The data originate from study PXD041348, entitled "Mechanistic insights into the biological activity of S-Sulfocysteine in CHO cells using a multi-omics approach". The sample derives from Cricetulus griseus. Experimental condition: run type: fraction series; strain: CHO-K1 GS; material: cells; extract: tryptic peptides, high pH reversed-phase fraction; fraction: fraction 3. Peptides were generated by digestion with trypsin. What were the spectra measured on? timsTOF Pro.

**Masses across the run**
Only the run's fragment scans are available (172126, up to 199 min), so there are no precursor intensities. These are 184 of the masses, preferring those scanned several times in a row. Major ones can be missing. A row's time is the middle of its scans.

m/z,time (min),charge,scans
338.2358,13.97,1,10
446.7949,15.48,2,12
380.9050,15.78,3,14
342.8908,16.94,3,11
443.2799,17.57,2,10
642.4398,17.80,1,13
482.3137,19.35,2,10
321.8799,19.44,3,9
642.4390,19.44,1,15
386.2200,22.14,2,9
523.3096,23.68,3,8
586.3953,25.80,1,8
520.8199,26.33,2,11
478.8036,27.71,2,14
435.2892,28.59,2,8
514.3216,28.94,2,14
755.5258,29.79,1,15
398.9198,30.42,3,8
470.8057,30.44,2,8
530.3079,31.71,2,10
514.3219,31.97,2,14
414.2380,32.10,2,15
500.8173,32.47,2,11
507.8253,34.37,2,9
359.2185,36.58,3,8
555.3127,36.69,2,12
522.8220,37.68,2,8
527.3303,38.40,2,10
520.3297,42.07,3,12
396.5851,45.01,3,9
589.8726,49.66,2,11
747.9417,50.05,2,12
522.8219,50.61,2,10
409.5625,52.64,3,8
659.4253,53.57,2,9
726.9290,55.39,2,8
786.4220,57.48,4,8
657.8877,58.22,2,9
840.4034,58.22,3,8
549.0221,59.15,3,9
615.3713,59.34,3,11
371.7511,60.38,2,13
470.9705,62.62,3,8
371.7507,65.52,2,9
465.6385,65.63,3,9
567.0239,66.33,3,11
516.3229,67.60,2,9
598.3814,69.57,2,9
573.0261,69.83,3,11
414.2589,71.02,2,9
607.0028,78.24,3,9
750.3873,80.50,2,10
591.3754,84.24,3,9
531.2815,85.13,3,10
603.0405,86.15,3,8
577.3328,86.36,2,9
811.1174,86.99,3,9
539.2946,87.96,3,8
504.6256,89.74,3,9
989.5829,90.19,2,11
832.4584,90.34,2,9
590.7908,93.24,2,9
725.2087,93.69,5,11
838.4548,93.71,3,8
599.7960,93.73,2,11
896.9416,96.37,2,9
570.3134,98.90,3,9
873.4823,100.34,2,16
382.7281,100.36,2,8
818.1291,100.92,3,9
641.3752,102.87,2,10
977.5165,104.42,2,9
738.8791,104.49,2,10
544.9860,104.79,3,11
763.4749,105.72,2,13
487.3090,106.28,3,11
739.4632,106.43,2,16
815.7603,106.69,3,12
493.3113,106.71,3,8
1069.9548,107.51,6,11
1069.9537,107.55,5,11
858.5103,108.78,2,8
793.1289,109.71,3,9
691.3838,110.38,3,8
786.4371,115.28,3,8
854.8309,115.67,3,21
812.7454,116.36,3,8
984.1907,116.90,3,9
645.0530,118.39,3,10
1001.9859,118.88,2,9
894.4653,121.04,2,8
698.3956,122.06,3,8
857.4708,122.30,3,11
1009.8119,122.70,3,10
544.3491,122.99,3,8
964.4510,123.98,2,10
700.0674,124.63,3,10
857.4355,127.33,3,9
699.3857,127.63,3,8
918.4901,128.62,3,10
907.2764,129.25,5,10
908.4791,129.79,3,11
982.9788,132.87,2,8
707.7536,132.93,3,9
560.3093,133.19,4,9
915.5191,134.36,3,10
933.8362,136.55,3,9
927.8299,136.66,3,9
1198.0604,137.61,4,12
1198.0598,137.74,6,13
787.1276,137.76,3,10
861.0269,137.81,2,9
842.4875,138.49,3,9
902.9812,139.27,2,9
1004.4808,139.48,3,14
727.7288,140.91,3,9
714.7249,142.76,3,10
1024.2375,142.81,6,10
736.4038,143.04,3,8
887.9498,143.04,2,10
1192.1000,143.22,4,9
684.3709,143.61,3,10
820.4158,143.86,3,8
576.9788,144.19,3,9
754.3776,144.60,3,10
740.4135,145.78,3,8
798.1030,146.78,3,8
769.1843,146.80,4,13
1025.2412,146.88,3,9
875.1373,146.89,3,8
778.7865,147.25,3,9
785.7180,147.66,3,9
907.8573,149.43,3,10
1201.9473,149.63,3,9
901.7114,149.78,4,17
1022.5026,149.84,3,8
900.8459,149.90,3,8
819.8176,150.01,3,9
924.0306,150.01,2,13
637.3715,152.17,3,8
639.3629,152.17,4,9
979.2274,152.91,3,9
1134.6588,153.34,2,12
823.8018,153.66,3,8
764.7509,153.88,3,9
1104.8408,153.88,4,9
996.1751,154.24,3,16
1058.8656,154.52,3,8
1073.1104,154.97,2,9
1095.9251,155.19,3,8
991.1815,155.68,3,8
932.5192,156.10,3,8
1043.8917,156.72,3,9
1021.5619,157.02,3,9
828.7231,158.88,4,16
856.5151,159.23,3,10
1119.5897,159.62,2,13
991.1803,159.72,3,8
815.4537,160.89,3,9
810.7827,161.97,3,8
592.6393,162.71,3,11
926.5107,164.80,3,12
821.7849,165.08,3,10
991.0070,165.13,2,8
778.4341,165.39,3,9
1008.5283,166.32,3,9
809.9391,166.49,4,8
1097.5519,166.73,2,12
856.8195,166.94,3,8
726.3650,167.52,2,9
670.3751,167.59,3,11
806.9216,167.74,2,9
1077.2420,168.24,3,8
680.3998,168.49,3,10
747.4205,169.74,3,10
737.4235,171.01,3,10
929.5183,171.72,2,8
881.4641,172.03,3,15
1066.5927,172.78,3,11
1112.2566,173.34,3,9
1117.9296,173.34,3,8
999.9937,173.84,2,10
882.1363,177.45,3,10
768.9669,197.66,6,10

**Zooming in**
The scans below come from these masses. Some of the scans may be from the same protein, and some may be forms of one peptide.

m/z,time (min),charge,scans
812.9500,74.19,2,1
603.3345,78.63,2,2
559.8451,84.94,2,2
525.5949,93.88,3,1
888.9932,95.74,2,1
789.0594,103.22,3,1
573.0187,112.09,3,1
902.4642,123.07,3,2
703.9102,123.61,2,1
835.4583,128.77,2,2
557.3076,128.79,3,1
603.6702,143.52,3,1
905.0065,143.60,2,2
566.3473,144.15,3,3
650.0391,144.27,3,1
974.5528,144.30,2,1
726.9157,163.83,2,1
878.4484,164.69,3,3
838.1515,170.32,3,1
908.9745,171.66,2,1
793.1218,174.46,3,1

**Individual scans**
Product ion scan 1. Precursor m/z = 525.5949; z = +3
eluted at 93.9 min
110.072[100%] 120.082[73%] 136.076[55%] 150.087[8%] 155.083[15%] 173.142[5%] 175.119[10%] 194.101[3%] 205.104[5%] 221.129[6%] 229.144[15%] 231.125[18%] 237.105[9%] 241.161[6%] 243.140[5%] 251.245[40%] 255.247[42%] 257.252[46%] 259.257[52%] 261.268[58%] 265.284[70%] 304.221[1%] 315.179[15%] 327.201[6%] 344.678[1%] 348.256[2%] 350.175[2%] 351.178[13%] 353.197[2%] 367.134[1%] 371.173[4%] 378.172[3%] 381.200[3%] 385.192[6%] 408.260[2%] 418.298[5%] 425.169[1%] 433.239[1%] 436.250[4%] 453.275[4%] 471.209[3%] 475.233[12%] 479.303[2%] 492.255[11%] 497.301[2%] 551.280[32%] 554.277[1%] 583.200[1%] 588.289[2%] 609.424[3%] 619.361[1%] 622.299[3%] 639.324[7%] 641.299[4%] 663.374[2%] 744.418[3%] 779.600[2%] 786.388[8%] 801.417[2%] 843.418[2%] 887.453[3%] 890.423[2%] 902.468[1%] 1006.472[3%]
Peptide call: (tmtpro)-MDHTFFPGYR (99%)
What each peak is:
175.119 y1
492.255 y4
639.324 y5
786.388 y6
887.453 y7
436.250 b1
551.280 b2
344.678 b3++
378.172 y3-NH3
475.233 y4-NH3
622.299 y5-NH3
385.192 y6-NH3++
1006.472 y8-H2O
408.260 a1
155.083 internal-PG
110.072 imm H
120.082 imm F
136.076 imm Y

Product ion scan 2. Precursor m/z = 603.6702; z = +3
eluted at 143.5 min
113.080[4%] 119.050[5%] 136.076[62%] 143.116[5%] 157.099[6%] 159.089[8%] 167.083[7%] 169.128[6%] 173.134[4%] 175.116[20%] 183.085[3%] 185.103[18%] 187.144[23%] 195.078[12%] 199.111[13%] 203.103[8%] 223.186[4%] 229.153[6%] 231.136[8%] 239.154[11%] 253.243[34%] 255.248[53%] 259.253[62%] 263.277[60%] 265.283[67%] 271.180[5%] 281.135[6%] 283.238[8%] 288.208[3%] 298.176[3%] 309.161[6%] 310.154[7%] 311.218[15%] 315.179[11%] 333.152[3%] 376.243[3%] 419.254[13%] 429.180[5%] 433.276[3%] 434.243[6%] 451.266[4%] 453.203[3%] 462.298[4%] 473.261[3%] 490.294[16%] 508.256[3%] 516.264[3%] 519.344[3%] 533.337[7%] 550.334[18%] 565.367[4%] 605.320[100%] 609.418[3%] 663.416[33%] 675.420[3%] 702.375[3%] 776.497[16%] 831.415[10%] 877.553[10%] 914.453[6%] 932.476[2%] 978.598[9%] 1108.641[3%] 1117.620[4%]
Peptide call: (tmtpro)-NADPETTLLVYLR (99%)
What each peak is:
175.116 y1
288.208 y2
451.266 y3
550.334 y4
663.416 y5
776.497 y6
877.553 y7
978.598 y8
419.254 b1
490.294 b2
605.320 b3
702.375 b4
831.415 b5
932.476 b6
271.180 y2-NH3
434.243 y3-NH3
473.261 b2-NH3
914.453 b6-H2O
462.298 a2
136.076 imm Y

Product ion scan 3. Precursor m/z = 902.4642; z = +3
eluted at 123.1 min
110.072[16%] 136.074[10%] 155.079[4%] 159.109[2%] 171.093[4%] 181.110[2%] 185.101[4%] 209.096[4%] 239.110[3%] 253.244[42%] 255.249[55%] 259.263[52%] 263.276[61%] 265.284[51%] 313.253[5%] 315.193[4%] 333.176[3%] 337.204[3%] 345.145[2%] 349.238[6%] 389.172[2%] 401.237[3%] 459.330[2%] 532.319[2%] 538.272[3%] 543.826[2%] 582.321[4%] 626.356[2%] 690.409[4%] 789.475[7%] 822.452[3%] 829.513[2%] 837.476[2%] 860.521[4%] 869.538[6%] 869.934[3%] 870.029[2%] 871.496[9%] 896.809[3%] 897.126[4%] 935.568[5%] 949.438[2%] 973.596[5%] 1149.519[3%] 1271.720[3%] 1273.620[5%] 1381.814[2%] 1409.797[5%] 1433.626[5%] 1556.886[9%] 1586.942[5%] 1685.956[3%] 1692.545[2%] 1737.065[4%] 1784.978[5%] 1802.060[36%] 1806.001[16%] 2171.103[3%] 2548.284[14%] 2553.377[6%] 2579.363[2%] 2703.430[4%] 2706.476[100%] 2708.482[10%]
Peptide call: (tmtpro)-TGNIVALEVAHFSNGGNTEDLSR (90%)
What each peak is:
1149.519 y11
1433.626 y13
690.409 b4
789.475 b5
860.521 b6
973.596 b7
1409.797 b11
1556.886 b12
822.452 b13++
1381.814 a11
110.072 imm H

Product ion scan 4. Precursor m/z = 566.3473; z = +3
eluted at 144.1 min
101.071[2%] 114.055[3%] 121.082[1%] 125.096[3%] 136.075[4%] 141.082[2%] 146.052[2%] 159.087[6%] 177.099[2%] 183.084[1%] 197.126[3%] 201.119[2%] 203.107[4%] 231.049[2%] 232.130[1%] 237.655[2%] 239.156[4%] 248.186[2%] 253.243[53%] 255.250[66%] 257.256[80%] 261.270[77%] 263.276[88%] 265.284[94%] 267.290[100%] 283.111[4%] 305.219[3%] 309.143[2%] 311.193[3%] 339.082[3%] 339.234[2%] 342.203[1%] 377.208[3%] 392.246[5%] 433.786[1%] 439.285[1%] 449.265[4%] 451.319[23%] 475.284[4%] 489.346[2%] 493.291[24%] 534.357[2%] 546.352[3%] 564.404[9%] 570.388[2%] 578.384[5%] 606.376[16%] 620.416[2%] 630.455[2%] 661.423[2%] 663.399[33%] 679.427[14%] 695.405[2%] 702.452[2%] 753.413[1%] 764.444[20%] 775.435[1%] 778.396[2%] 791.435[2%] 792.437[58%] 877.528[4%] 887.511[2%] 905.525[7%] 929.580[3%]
Peptide call: (tmtpro)-STLGELLDIK(tmtpro) (99%)
What each peak is:
451.319 y1
564.404 y2
679.427 y3
392.246 b1
493.291 b2
606.376 b3
663.399 b4
792.437 b5
905.525 b6
661.423 y3-H2O
475.284 b2-H2O
887.511 b6-H2O
578.384 a3
764.444 a5
877.528 a6
342.203 internal-LLD

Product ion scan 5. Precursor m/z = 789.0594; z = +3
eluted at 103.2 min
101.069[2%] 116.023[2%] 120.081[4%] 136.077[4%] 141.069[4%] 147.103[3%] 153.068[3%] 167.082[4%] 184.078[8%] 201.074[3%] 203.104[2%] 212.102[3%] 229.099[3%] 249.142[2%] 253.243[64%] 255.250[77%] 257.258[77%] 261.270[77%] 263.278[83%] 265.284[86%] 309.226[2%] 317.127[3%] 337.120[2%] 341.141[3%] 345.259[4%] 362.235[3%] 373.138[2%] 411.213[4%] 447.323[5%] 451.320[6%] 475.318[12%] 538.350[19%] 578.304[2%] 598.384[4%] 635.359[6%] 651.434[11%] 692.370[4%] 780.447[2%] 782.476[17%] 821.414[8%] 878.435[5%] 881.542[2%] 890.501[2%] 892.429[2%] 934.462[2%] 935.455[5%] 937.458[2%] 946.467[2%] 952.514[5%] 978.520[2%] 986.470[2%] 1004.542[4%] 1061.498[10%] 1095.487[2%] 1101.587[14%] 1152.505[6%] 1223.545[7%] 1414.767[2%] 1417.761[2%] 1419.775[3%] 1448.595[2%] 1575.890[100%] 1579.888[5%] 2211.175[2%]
Peptide call: (tmtpro)-LGC(cam)GEGGC(cam)GAC(cam)TVMISK(tmtpro) (90%)
What each peak is:
451.320 y1
538.350 y2
651.434 y3
782.476 y4
881.542 y5
475.318 b2
692.370 b4
821.414 b5
878.435 b6
935.455 b7
1095.487 b8
1152.505 b9
1223.545 b10
447.323 a2

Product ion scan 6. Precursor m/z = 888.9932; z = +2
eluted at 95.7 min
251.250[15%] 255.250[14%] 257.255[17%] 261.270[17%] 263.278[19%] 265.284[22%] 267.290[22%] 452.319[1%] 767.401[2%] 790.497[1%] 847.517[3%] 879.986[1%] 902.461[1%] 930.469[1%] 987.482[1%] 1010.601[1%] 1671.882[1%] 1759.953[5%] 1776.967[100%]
Peptide call: (tmtpro)-NNSFYGPEIK(tmtpro) (90%)
What each peak is:
790.497 y4
847.517 y5
767.401 b4
930.469 b5
987.482 b6
879.986 parent-H2O++
1776.967 parent

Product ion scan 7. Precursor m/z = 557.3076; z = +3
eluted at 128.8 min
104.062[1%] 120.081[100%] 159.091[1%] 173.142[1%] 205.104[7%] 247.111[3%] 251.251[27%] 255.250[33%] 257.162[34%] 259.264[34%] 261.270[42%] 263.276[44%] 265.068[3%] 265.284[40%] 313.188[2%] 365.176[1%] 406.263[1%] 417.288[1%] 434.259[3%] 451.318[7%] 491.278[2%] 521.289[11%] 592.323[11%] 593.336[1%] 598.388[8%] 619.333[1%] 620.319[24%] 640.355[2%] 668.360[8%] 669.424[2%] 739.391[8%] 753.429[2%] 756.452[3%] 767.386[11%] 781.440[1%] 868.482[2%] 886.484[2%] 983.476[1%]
Peptide call: (tmtpro)-EGEFFSAFK(tmtpro) (99%)
What each peak is:
451.318 y1
598.388 y2
669.424 y3
756.452 y4
434.259 b1
491.278 b2
620.319 b3
767.386 b4
983.476 b6-H2O
406.263 a1
592.323 a3
739.391 a4
120.081 imm F

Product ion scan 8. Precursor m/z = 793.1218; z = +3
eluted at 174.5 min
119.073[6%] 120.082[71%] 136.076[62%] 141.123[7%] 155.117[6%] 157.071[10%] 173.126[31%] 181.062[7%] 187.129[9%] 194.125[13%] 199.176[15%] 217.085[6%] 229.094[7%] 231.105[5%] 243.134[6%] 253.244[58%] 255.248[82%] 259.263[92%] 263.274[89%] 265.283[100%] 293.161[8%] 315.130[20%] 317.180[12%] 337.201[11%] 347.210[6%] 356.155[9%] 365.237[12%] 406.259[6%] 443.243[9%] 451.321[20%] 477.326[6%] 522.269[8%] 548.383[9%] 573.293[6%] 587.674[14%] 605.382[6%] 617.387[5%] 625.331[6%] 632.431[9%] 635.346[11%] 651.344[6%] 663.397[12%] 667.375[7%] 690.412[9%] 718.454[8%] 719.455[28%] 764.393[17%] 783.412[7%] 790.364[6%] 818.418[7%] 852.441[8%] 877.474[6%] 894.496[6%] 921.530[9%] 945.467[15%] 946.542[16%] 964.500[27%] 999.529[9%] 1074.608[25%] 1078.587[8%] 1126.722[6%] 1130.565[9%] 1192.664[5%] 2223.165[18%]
Peptide call: (tmtpro)-TLLSPEEILLSIEIPYSR (99%)
What each peak is:
522.269 y4
635.346 y5
764.393 y6
877.474 y7
964.500 y8
406.259 b1
632.431 b3
719.455 b4
1074.608 b7
136.076 imm Y

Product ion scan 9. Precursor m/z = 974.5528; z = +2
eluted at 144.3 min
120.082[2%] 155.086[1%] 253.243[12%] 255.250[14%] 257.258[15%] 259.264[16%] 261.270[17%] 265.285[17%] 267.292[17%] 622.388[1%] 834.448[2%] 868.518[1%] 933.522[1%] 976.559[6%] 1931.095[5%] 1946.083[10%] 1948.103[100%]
Peptide call: (tmtpro)-TADELVFFVNGK(tmtpro) (90%)
What each peak is:
622.388 y3
868.518 y5
834.448 b5
933.522 b6
1948.103 parent
120.082 imm F

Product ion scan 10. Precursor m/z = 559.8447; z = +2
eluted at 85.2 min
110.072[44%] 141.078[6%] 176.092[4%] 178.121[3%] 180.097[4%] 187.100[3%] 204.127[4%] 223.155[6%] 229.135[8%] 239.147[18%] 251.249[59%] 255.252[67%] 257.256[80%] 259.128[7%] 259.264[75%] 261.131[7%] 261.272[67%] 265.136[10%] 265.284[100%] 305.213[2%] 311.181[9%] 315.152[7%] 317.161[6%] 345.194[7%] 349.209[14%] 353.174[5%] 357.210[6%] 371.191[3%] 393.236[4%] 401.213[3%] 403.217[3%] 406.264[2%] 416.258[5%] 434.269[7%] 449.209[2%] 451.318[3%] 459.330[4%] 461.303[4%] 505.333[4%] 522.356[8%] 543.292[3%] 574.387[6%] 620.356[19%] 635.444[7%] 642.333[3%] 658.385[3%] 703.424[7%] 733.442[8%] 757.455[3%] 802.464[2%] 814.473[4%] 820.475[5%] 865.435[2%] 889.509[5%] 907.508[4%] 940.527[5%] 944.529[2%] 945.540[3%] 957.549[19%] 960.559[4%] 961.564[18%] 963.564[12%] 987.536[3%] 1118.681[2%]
Peptide call: (tmtpro)-GVLEQLR (90%)
What each peak is:
416.258 y3
658.385 y5
757.455 y6
461.303 b2
574.387 b3
703.424 b4
1118.681 parent
305.213 whole tag
Likely also present: (tmtpro)-TVDLSSHLAK(tmtpro), 3+, precursor 560.34. Ions: y1 451.318, y2 522.356, b3 620.356, b4 733.442, b5 820.475, b6 907.508

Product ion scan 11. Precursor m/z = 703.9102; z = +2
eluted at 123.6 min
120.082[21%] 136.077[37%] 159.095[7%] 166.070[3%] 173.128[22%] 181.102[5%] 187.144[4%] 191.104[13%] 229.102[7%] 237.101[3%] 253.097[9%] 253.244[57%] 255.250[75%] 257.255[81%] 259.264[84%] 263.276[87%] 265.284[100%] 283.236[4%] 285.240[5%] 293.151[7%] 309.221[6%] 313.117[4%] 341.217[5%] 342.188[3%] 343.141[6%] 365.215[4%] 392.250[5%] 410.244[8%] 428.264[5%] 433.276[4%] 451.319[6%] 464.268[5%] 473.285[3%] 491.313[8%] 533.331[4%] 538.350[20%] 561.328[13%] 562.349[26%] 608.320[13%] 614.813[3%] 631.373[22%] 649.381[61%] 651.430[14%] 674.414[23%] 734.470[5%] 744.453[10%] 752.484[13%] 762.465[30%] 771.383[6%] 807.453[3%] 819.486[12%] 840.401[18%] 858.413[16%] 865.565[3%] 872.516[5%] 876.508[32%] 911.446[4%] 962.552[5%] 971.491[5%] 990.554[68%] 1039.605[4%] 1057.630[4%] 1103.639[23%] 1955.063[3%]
Peptide call: (tmtpro)-SVASIGGNIITA (99%)
What each peak is:
191.104 y2
491.313 b2
562.349 b3
649.381 b4
762.465 b5
819.486 b6
876.508 b7
990.554 b8
1103.639 b9
631.373 b4-H2O
744.453 b5-H2O
734.470 a5
962.552 a8
341.217 internal-NII

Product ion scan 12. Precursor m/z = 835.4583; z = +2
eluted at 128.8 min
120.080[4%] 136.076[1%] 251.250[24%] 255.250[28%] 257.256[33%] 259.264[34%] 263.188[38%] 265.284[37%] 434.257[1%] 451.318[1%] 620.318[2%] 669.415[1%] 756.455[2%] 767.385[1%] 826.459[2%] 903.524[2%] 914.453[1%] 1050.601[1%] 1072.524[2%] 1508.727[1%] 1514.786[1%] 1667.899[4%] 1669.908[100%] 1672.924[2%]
The same neutral mass as scan 7, at another charge and at about the same time. Shared peaks include that scan's b1, b3, b4, y1, y3 and y4.
Peptide call: (tmtpro)-EGEFFSAFK(tmtpro) (90%)
What each peak is:
451.318 y1
669.415 y3
756.455 y4
903.524 y5
1050.601 y6
434.257 b1
620.318 b3
767.385 b4
914.453 b5
1072.524 b7
1669.908 parent
120.080 imm F

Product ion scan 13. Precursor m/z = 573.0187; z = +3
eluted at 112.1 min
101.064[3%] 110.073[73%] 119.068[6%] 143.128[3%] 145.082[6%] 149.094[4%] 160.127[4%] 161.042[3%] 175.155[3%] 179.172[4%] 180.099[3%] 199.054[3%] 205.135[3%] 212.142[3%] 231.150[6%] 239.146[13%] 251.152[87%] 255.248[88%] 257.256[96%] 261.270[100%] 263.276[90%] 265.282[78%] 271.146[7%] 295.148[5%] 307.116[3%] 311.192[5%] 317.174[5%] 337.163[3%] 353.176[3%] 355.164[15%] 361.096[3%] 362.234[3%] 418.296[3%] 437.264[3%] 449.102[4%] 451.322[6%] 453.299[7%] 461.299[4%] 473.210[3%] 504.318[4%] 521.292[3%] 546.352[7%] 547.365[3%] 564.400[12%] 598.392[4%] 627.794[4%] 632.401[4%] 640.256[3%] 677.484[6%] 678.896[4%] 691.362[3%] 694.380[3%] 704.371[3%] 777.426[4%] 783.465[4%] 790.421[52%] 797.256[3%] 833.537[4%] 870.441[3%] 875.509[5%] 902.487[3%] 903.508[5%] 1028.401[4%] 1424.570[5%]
Peptide call: (tmtpro)-LQEDLHILK(tmtpro) (99%)
What each peak is:
451.322 y1
564.400 y2
677.484 y3
418.296 b1
546.352 b2
790.421 b4
903.508 b5
875.509 a5
110.073 imm H

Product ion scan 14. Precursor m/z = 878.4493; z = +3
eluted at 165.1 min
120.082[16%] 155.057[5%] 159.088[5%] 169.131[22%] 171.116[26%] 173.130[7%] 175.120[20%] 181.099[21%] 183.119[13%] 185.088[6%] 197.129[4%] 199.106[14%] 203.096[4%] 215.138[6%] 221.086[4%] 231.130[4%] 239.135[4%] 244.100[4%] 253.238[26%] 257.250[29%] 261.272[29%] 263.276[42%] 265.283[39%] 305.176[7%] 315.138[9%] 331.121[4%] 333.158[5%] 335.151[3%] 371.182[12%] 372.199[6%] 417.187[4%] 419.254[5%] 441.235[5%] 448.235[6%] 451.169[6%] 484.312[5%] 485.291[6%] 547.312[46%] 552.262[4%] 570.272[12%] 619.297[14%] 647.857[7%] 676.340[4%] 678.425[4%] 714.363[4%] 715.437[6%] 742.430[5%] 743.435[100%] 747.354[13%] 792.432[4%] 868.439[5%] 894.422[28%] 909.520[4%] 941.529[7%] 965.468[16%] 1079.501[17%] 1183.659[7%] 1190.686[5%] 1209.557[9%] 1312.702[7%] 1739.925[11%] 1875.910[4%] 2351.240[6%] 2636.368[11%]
Peptide call: (tmtpro)-NQPVPTIEEIENAFQGNLC(cam)R (99%)
What each peak is:
175.120 y1
335.151 y2
448.235 y3
619.297 y5
747.354 y6
894.422 y7
965.468 y8
1079.501 y9
419.254 b1
547.312 b2
743.435 b4
941.529 b6
1183.659 b8
1312.702 b9
1739.925 b13
715.437 a4
441.235 internal-PTIE
570.272 internal-PTIEE
120.082 imm F

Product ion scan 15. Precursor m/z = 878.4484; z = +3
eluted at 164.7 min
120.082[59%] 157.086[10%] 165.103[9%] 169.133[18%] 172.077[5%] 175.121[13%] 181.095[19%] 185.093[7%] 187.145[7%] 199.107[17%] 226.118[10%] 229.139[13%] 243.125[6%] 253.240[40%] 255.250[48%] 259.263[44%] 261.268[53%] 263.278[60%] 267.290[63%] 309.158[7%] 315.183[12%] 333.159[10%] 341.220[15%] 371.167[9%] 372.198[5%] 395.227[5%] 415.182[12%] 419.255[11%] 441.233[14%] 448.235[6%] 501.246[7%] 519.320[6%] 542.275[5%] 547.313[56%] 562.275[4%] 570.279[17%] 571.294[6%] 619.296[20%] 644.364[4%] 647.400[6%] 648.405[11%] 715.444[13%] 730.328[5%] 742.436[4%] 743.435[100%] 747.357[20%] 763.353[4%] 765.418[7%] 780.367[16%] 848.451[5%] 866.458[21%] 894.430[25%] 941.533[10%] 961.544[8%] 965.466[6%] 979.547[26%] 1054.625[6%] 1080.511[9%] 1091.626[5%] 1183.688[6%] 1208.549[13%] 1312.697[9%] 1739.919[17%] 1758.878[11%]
The same precursor as scan 14 and at about the same time. Recurring here: that scan's b9, b13, y1, y3, y5, y6, y7 and y8.
Peptide call: (tmtpro)-NQPVPTIEEIENAFQGNLC(cam)R (99%)
What each peak is:
175.121 y1
448.235 y3
562.275 y4
619.296 y5
747.357 y6
894.430 y7
965.466 y8
1208.549 y10
419.255 b1
547.313 b2
644.364 b3
743.435 b4
941.533 b6
1054.625 b7
1312.697 b9
1739.919 b13
730.328 y6-NH3
519.320 a2
715.444 a4
395.227 internal-PVPT
441.233 internal-PTIE
570.279 internal-PTIEE
120.082 imm F

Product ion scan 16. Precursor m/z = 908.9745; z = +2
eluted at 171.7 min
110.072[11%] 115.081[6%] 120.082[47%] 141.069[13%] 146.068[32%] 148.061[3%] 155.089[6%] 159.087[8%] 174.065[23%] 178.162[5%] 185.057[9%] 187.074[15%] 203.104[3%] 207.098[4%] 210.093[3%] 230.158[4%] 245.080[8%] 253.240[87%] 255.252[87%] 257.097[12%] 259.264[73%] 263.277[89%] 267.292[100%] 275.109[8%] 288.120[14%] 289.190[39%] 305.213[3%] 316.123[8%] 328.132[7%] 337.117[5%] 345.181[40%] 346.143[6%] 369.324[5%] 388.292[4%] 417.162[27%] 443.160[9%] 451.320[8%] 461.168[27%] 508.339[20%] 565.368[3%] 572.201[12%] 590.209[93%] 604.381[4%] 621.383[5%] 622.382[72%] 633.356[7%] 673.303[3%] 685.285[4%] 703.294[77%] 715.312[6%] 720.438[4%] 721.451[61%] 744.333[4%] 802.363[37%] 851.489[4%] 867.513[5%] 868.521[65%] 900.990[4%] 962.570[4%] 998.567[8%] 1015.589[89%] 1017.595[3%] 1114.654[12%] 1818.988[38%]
Against scan 9, this peptide measures about 131.16 Da lighter. The peaks in common include that scan's y3 and y5. Moved by the same mass: that scan's b5 to 703.294 (b6 here), b6 to 802.363 (b7 here).
Peptide call: (ac)-MTADELVFFVNGK(tmtpro) (99%)
What each peak is:
451.320 y1
508.339 y2
622.382 y3
721.451 y4
868.521 y5
1015.589 y6
1114.654 y7
275.109 b2
346.143 b3
461.168 b4
590.209 b5
703.294 b6
802.363 b7
851.489 y5-NH3
998.567 y6-NH3
257.097 b2-H2O
328.132 b3-H2O
443.160 b4-H2O
572.201 b5-H2O
685.285 b6-H2O
288.120 internal-TAD
417.162 internal-TADE
120.082 imm F
305.213 whole tag

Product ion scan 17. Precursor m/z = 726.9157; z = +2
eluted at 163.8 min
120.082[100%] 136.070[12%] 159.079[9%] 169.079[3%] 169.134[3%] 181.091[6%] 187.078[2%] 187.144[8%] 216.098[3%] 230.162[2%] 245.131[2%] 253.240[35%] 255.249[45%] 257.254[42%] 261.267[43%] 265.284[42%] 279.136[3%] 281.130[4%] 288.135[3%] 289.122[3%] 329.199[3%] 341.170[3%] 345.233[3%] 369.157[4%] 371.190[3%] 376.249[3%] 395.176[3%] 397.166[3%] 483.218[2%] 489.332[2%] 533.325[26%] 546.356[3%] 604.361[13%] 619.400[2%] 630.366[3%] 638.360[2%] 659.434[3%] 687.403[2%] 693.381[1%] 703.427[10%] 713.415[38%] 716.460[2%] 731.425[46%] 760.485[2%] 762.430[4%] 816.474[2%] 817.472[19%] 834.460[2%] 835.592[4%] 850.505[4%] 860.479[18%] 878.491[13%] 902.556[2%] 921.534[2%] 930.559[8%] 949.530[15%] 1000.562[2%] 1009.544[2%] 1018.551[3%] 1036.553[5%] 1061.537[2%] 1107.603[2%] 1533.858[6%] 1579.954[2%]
Peptide call: (tmtpro)-LDPTFASATLL (99%)
What each peak is:
533.325 b2
731.425 b4
878.491 b5
949.530 b6
1036.553 b7
1107.603 b8
713.415 b4-H2O
860.479 b5-H2O
1018.551 b7-H2O
703.427 a4
921.534 a6
120.082 imm F

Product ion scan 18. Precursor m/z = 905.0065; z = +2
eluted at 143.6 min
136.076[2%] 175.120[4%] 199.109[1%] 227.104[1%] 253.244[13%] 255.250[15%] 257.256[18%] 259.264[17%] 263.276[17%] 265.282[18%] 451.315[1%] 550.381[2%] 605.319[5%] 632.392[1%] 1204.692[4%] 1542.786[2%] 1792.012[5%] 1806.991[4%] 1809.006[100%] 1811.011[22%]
Peptide call: (tmtpro)-NADPETTLLVYLR (60%); something unlisted (40%)
What each peak is:
175.120 y1
1204.692 y10
605.319 b3
1809.006 parent
136.076 imm Y

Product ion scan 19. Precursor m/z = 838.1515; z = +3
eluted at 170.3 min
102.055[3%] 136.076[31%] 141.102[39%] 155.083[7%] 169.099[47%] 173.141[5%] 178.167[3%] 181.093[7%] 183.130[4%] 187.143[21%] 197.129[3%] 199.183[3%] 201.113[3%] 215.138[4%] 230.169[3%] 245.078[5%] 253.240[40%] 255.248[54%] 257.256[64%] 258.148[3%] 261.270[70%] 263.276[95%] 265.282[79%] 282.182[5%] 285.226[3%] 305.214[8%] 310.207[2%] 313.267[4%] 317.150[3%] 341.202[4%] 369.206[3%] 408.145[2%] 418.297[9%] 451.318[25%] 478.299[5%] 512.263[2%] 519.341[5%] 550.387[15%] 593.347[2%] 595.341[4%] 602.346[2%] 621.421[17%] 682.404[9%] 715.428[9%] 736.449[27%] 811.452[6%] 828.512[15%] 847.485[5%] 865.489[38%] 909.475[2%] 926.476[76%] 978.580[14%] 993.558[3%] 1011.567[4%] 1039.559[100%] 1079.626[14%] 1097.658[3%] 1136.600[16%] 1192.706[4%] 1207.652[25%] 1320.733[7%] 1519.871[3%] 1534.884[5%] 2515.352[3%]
Peptide call: (tmtpro)-ITYEDLPAIITIEDAVK(tmtpro) (99%)
What each peak is:
451.318 y1
550.387 y2
621.421 y3
736.449 y4
865.489 y5
978.580 y6
1079.626 y7
1192.706 y8
418.297 b1
519.341 b2
682.404 b3
811.452 b4
926.476 b5
1039.559 b6
1136.600 b7
1207.652 b8
1320.733 b9
1534.884 b11
847.485 y5-H2O
1011.567 a6
187.143 internal-IT-CO
197.129 internal-IT-H2O
215.138 internal-IT
245.078 internal-ED
282.182 internal-LPA
102.055 imm E
136.076 imm Y
305.214 whole tag

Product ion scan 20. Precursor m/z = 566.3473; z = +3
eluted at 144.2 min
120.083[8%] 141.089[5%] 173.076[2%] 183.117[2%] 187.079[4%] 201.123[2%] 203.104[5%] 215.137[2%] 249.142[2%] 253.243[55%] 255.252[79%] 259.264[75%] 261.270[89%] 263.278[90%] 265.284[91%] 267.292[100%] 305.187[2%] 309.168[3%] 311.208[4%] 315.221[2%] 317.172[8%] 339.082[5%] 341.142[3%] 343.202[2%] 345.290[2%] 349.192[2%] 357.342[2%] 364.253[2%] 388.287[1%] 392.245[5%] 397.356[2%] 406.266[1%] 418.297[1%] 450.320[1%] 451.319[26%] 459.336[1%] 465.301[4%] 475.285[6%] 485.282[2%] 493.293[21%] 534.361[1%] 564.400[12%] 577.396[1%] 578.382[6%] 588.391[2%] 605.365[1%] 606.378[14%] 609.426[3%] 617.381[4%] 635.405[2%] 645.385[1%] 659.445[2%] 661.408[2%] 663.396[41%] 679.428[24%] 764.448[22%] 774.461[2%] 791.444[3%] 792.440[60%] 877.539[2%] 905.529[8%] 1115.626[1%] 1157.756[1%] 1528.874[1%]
Same precursor as scan 4 and at about the same time. Shared peaks include scan 4's b2, b3, b4, b5, b6, y1, y2 and y3.
Peptide call: (tmtpro)-STLGELLDIK(tmtpro) (99%)
What each peak is:
451.319 y1
564.400 y2
679.428 y3
392.245 b1
493.293 b2
606.378 b3
663.396 b4
792.440 b5
905.529 b6
475.285 b2-H2O
645.385 b4-H2O
1115.626 b8-H2O
364.253 a1
465.301 a2
578.382 a3
635.405 a4
764.448 a5

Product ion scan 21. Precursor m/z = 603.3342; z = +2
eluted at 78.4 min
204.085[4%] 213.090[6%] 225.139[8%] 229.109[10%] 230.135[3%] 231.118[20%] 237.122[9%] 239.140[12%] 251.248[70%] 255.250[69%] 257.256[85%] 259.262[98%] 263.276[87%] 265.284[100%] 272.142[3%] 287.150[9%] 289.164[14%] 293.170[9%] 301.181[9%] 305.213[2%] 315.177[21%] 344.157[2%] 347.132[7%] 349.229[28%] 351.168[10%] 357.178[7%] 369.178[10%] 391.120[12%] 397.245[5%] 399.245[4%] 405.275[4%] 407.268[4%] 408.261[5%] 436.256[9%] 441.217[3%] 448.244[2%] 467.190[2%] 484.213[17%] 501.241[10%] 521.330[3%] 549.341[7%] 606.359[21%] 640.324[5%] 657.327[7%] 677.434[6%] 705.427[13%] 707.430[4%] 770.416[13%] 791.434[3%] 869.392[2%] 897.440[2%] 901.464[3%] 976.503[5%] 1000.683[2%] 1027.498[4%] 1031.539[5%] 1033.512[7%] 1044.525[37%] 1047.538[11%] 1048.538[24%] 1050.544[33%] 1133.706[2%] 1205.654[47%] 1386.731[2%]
Peptide call: (tmtpro)-MLGVPDNR (90%)
What each peak is:
289.164 y2
501.241 y4
657.327 y6
770.416 y7
436.256 b1
549.341 b2
606.359 b3
705.427 b4
1031.539 b7
484.213 y4-NH3
408.261 a1
677.434 a4
1205.654 parent
305.213 whole tag

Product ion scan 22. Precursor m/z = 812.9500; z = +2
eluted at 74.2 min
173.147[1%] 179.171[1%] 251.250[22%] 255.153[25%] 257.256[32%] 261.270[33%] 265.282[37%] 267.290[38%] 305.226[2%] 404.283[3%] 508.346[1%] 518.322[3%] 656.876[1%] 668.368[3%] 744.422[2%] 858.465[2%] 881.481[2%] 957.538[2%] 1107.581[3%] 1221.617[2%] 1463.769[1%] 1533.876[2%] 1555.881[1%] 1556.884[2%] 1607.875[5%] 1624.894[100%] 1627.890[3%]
Peptide call: (tmtpro)-VNPENVC(cam)GK(tmtpro) (90%)
What each peak is:
508.346 y2
668.368 y3
881.481 y5
1107.581 y7
1221.617 y8
404.283 b1
518.322 b2
744.422 b4
858.465 b5
957.538 b6
1624.894 parent

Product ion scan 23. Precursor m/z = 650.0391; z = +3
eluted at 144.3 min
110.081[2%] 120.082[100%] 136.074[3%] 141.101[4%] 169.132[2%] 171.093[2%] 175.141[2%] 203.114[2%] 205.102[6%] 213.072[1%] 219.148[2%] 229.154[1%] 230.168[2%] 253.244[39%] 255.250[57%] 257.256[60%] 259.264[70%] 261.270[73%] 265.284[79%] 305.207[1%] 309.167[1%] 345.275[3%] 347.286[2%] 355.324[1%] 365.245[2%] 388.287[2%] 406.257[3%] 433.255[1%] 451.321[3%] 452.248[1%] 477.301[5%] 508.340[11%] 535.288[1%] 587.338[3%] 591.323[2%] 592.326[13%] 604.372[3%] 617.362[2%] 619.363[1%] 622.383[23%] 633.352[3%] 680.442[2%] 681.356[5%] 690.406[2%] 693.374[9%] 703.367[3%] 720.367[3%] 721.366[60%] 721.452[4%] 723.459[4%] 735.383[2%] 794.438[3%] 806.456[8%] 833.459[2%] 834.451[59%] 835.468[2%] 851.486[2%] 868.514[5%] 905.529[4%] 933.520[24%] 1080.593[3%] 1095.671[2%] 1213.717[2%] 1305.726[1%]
The same neutral mass as scan 9, at another charge and at about the same time. Shared peaks include scan 9's b5, b6, y3 and y5.
Peptide call: (tmtpro)-TADELVFFVNGK(tmtpro) (99%)
What each peak is:
451.321 y1
508.340 y2
622.383 y3
721.452 y4
868.514 y5
406.257 b1
477.301 b2
592.326 b3
721.366 b4
834.451 b5
933.520 b6
1080.593 b7
604.372 y3-H2O
851.486 y5-NH3
693.374 a4
806.456 a5
905.529 a6
120.082 imm F

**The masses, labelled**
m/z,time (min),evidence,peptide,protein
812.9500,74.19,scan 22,(tmtpro)-VNPENVC(cam)GK(tmtpro),Xanthine dehydrogenase/oxidase (A0A061I342)
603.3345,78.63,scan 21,(tmtpro)-MLGVPDNR,Xanthine dehydrogenase/oxidase (A0A061I342)
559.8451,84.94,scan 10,(tmtpro)-GVLEQLR,Xanthine dehydrogenase/oxidase (A0A061I342)
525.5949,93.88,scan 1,(tmtpro)-MDHTFFPGYR,Xanthine dehydrogenase/oxidase (A0A061I342)
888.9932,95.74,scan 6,(tmtpro)-NNSFYGPEIK(tmtpro),Xanthine dehydrogenase/oxidase (A0A061I342)
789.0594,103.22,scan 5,(tmtpro)-LGC(cam)GEGGC(cam)GAC(cam)TVMISK(tmtpro),Xanthine dehydrogenase/oxidase (A0A061I342)
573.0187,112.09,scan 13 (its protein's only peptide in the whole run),(tmtpro)-LQEDLHILK(tmtpro),Znfx1 (rests on one peptide)
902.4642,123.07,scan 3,(tmtpro)-TGNIVALEVAHFSNGGNTEDLSR,Xanthine dehydrogenase/oxidase (A0A061I342)
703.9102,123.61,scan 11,(tmtpro)-SVASIGGNIITA,Xanthine dehydrogenase/oxidase (A0A061I342)
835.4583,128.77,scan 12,(tmtpro)-EGEFFSAFK(tmtpro),Xanthine dehydrogenase/oxidase (A0A061I342)
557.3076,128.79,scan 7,(tmtpro)-EGEFFSAFK(tmtpro),Xanthine dehydrogenase/oxidase (A0A061I342)
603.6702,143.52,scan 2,(tmtpro)-NADPETTLLVYLR,Xanthine dehydrogenase/oxidase (A0A061I342)
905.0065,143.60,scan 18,(tmtpro)-NADPETTLLVYLR (uncertain),"Xanthine dehydrogenase/oxidase (A0A061I342), if the peptide is right"
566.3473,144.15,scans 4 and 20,(tmtpro)-STLGELLDIK(tmtpro),Xanthine dehydrogenase/oxidase (A0A061I342)
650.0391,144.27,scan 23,(tmtpro)-TADELVFFVNGK(tmtpro),Xanthine dehydrogenase/oxidase (A0A061I342)
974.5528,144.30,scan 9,(tmtpro)-TADELVFFVNGK(tmtpro),Xanthine dehydrogenase/oxidase (A0A061I342)
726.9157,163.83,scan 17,(tmtpro)-LDPTFASATLL,Xanthine dehydrogenase/oxidase (A0A061I342)
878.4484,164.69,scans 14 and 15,(tmtpro)-NQPVPTIEEIENAFQGNLC(cam)R,Xanthine dehydrogenase/oxidase (A0A061I342)
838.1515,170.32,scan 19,(tmtpro)-ITYEDLPAIITIEDAVK(tmtpro),Xanthine dehydrogenase/oxidase (A0A061I342)
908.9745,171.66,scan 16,(ac)-MTADELVFFVNGK(tmtpro),Xanthine dehydrogenase/oxidase (A0A061I342)
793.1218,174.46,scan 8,(tmtpro)-TLLSPEEILLSIEIPYSR,Xanthine dehydrogenase/oxidase (A0A061I342)

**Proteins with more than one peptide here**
- Scans 1, 2, 3, 4, 5, 6, 7, 8, 9, 10, 11, 12, 14, 15, 16, 17, 19, 20, 21, 22 and 23: 17 peptides of Xanthine dehydrogenase/oxidase (H671_7g18408, A0A061I342). These scans cover residues 1-13, 19-31, 41-57, 129-148, 239-248, 328-334, 343-354, 384-393, 395-421, 529-548, 687-713, 779-786 and 853-875 of its 1372 residues. Scan 18 may belong here too.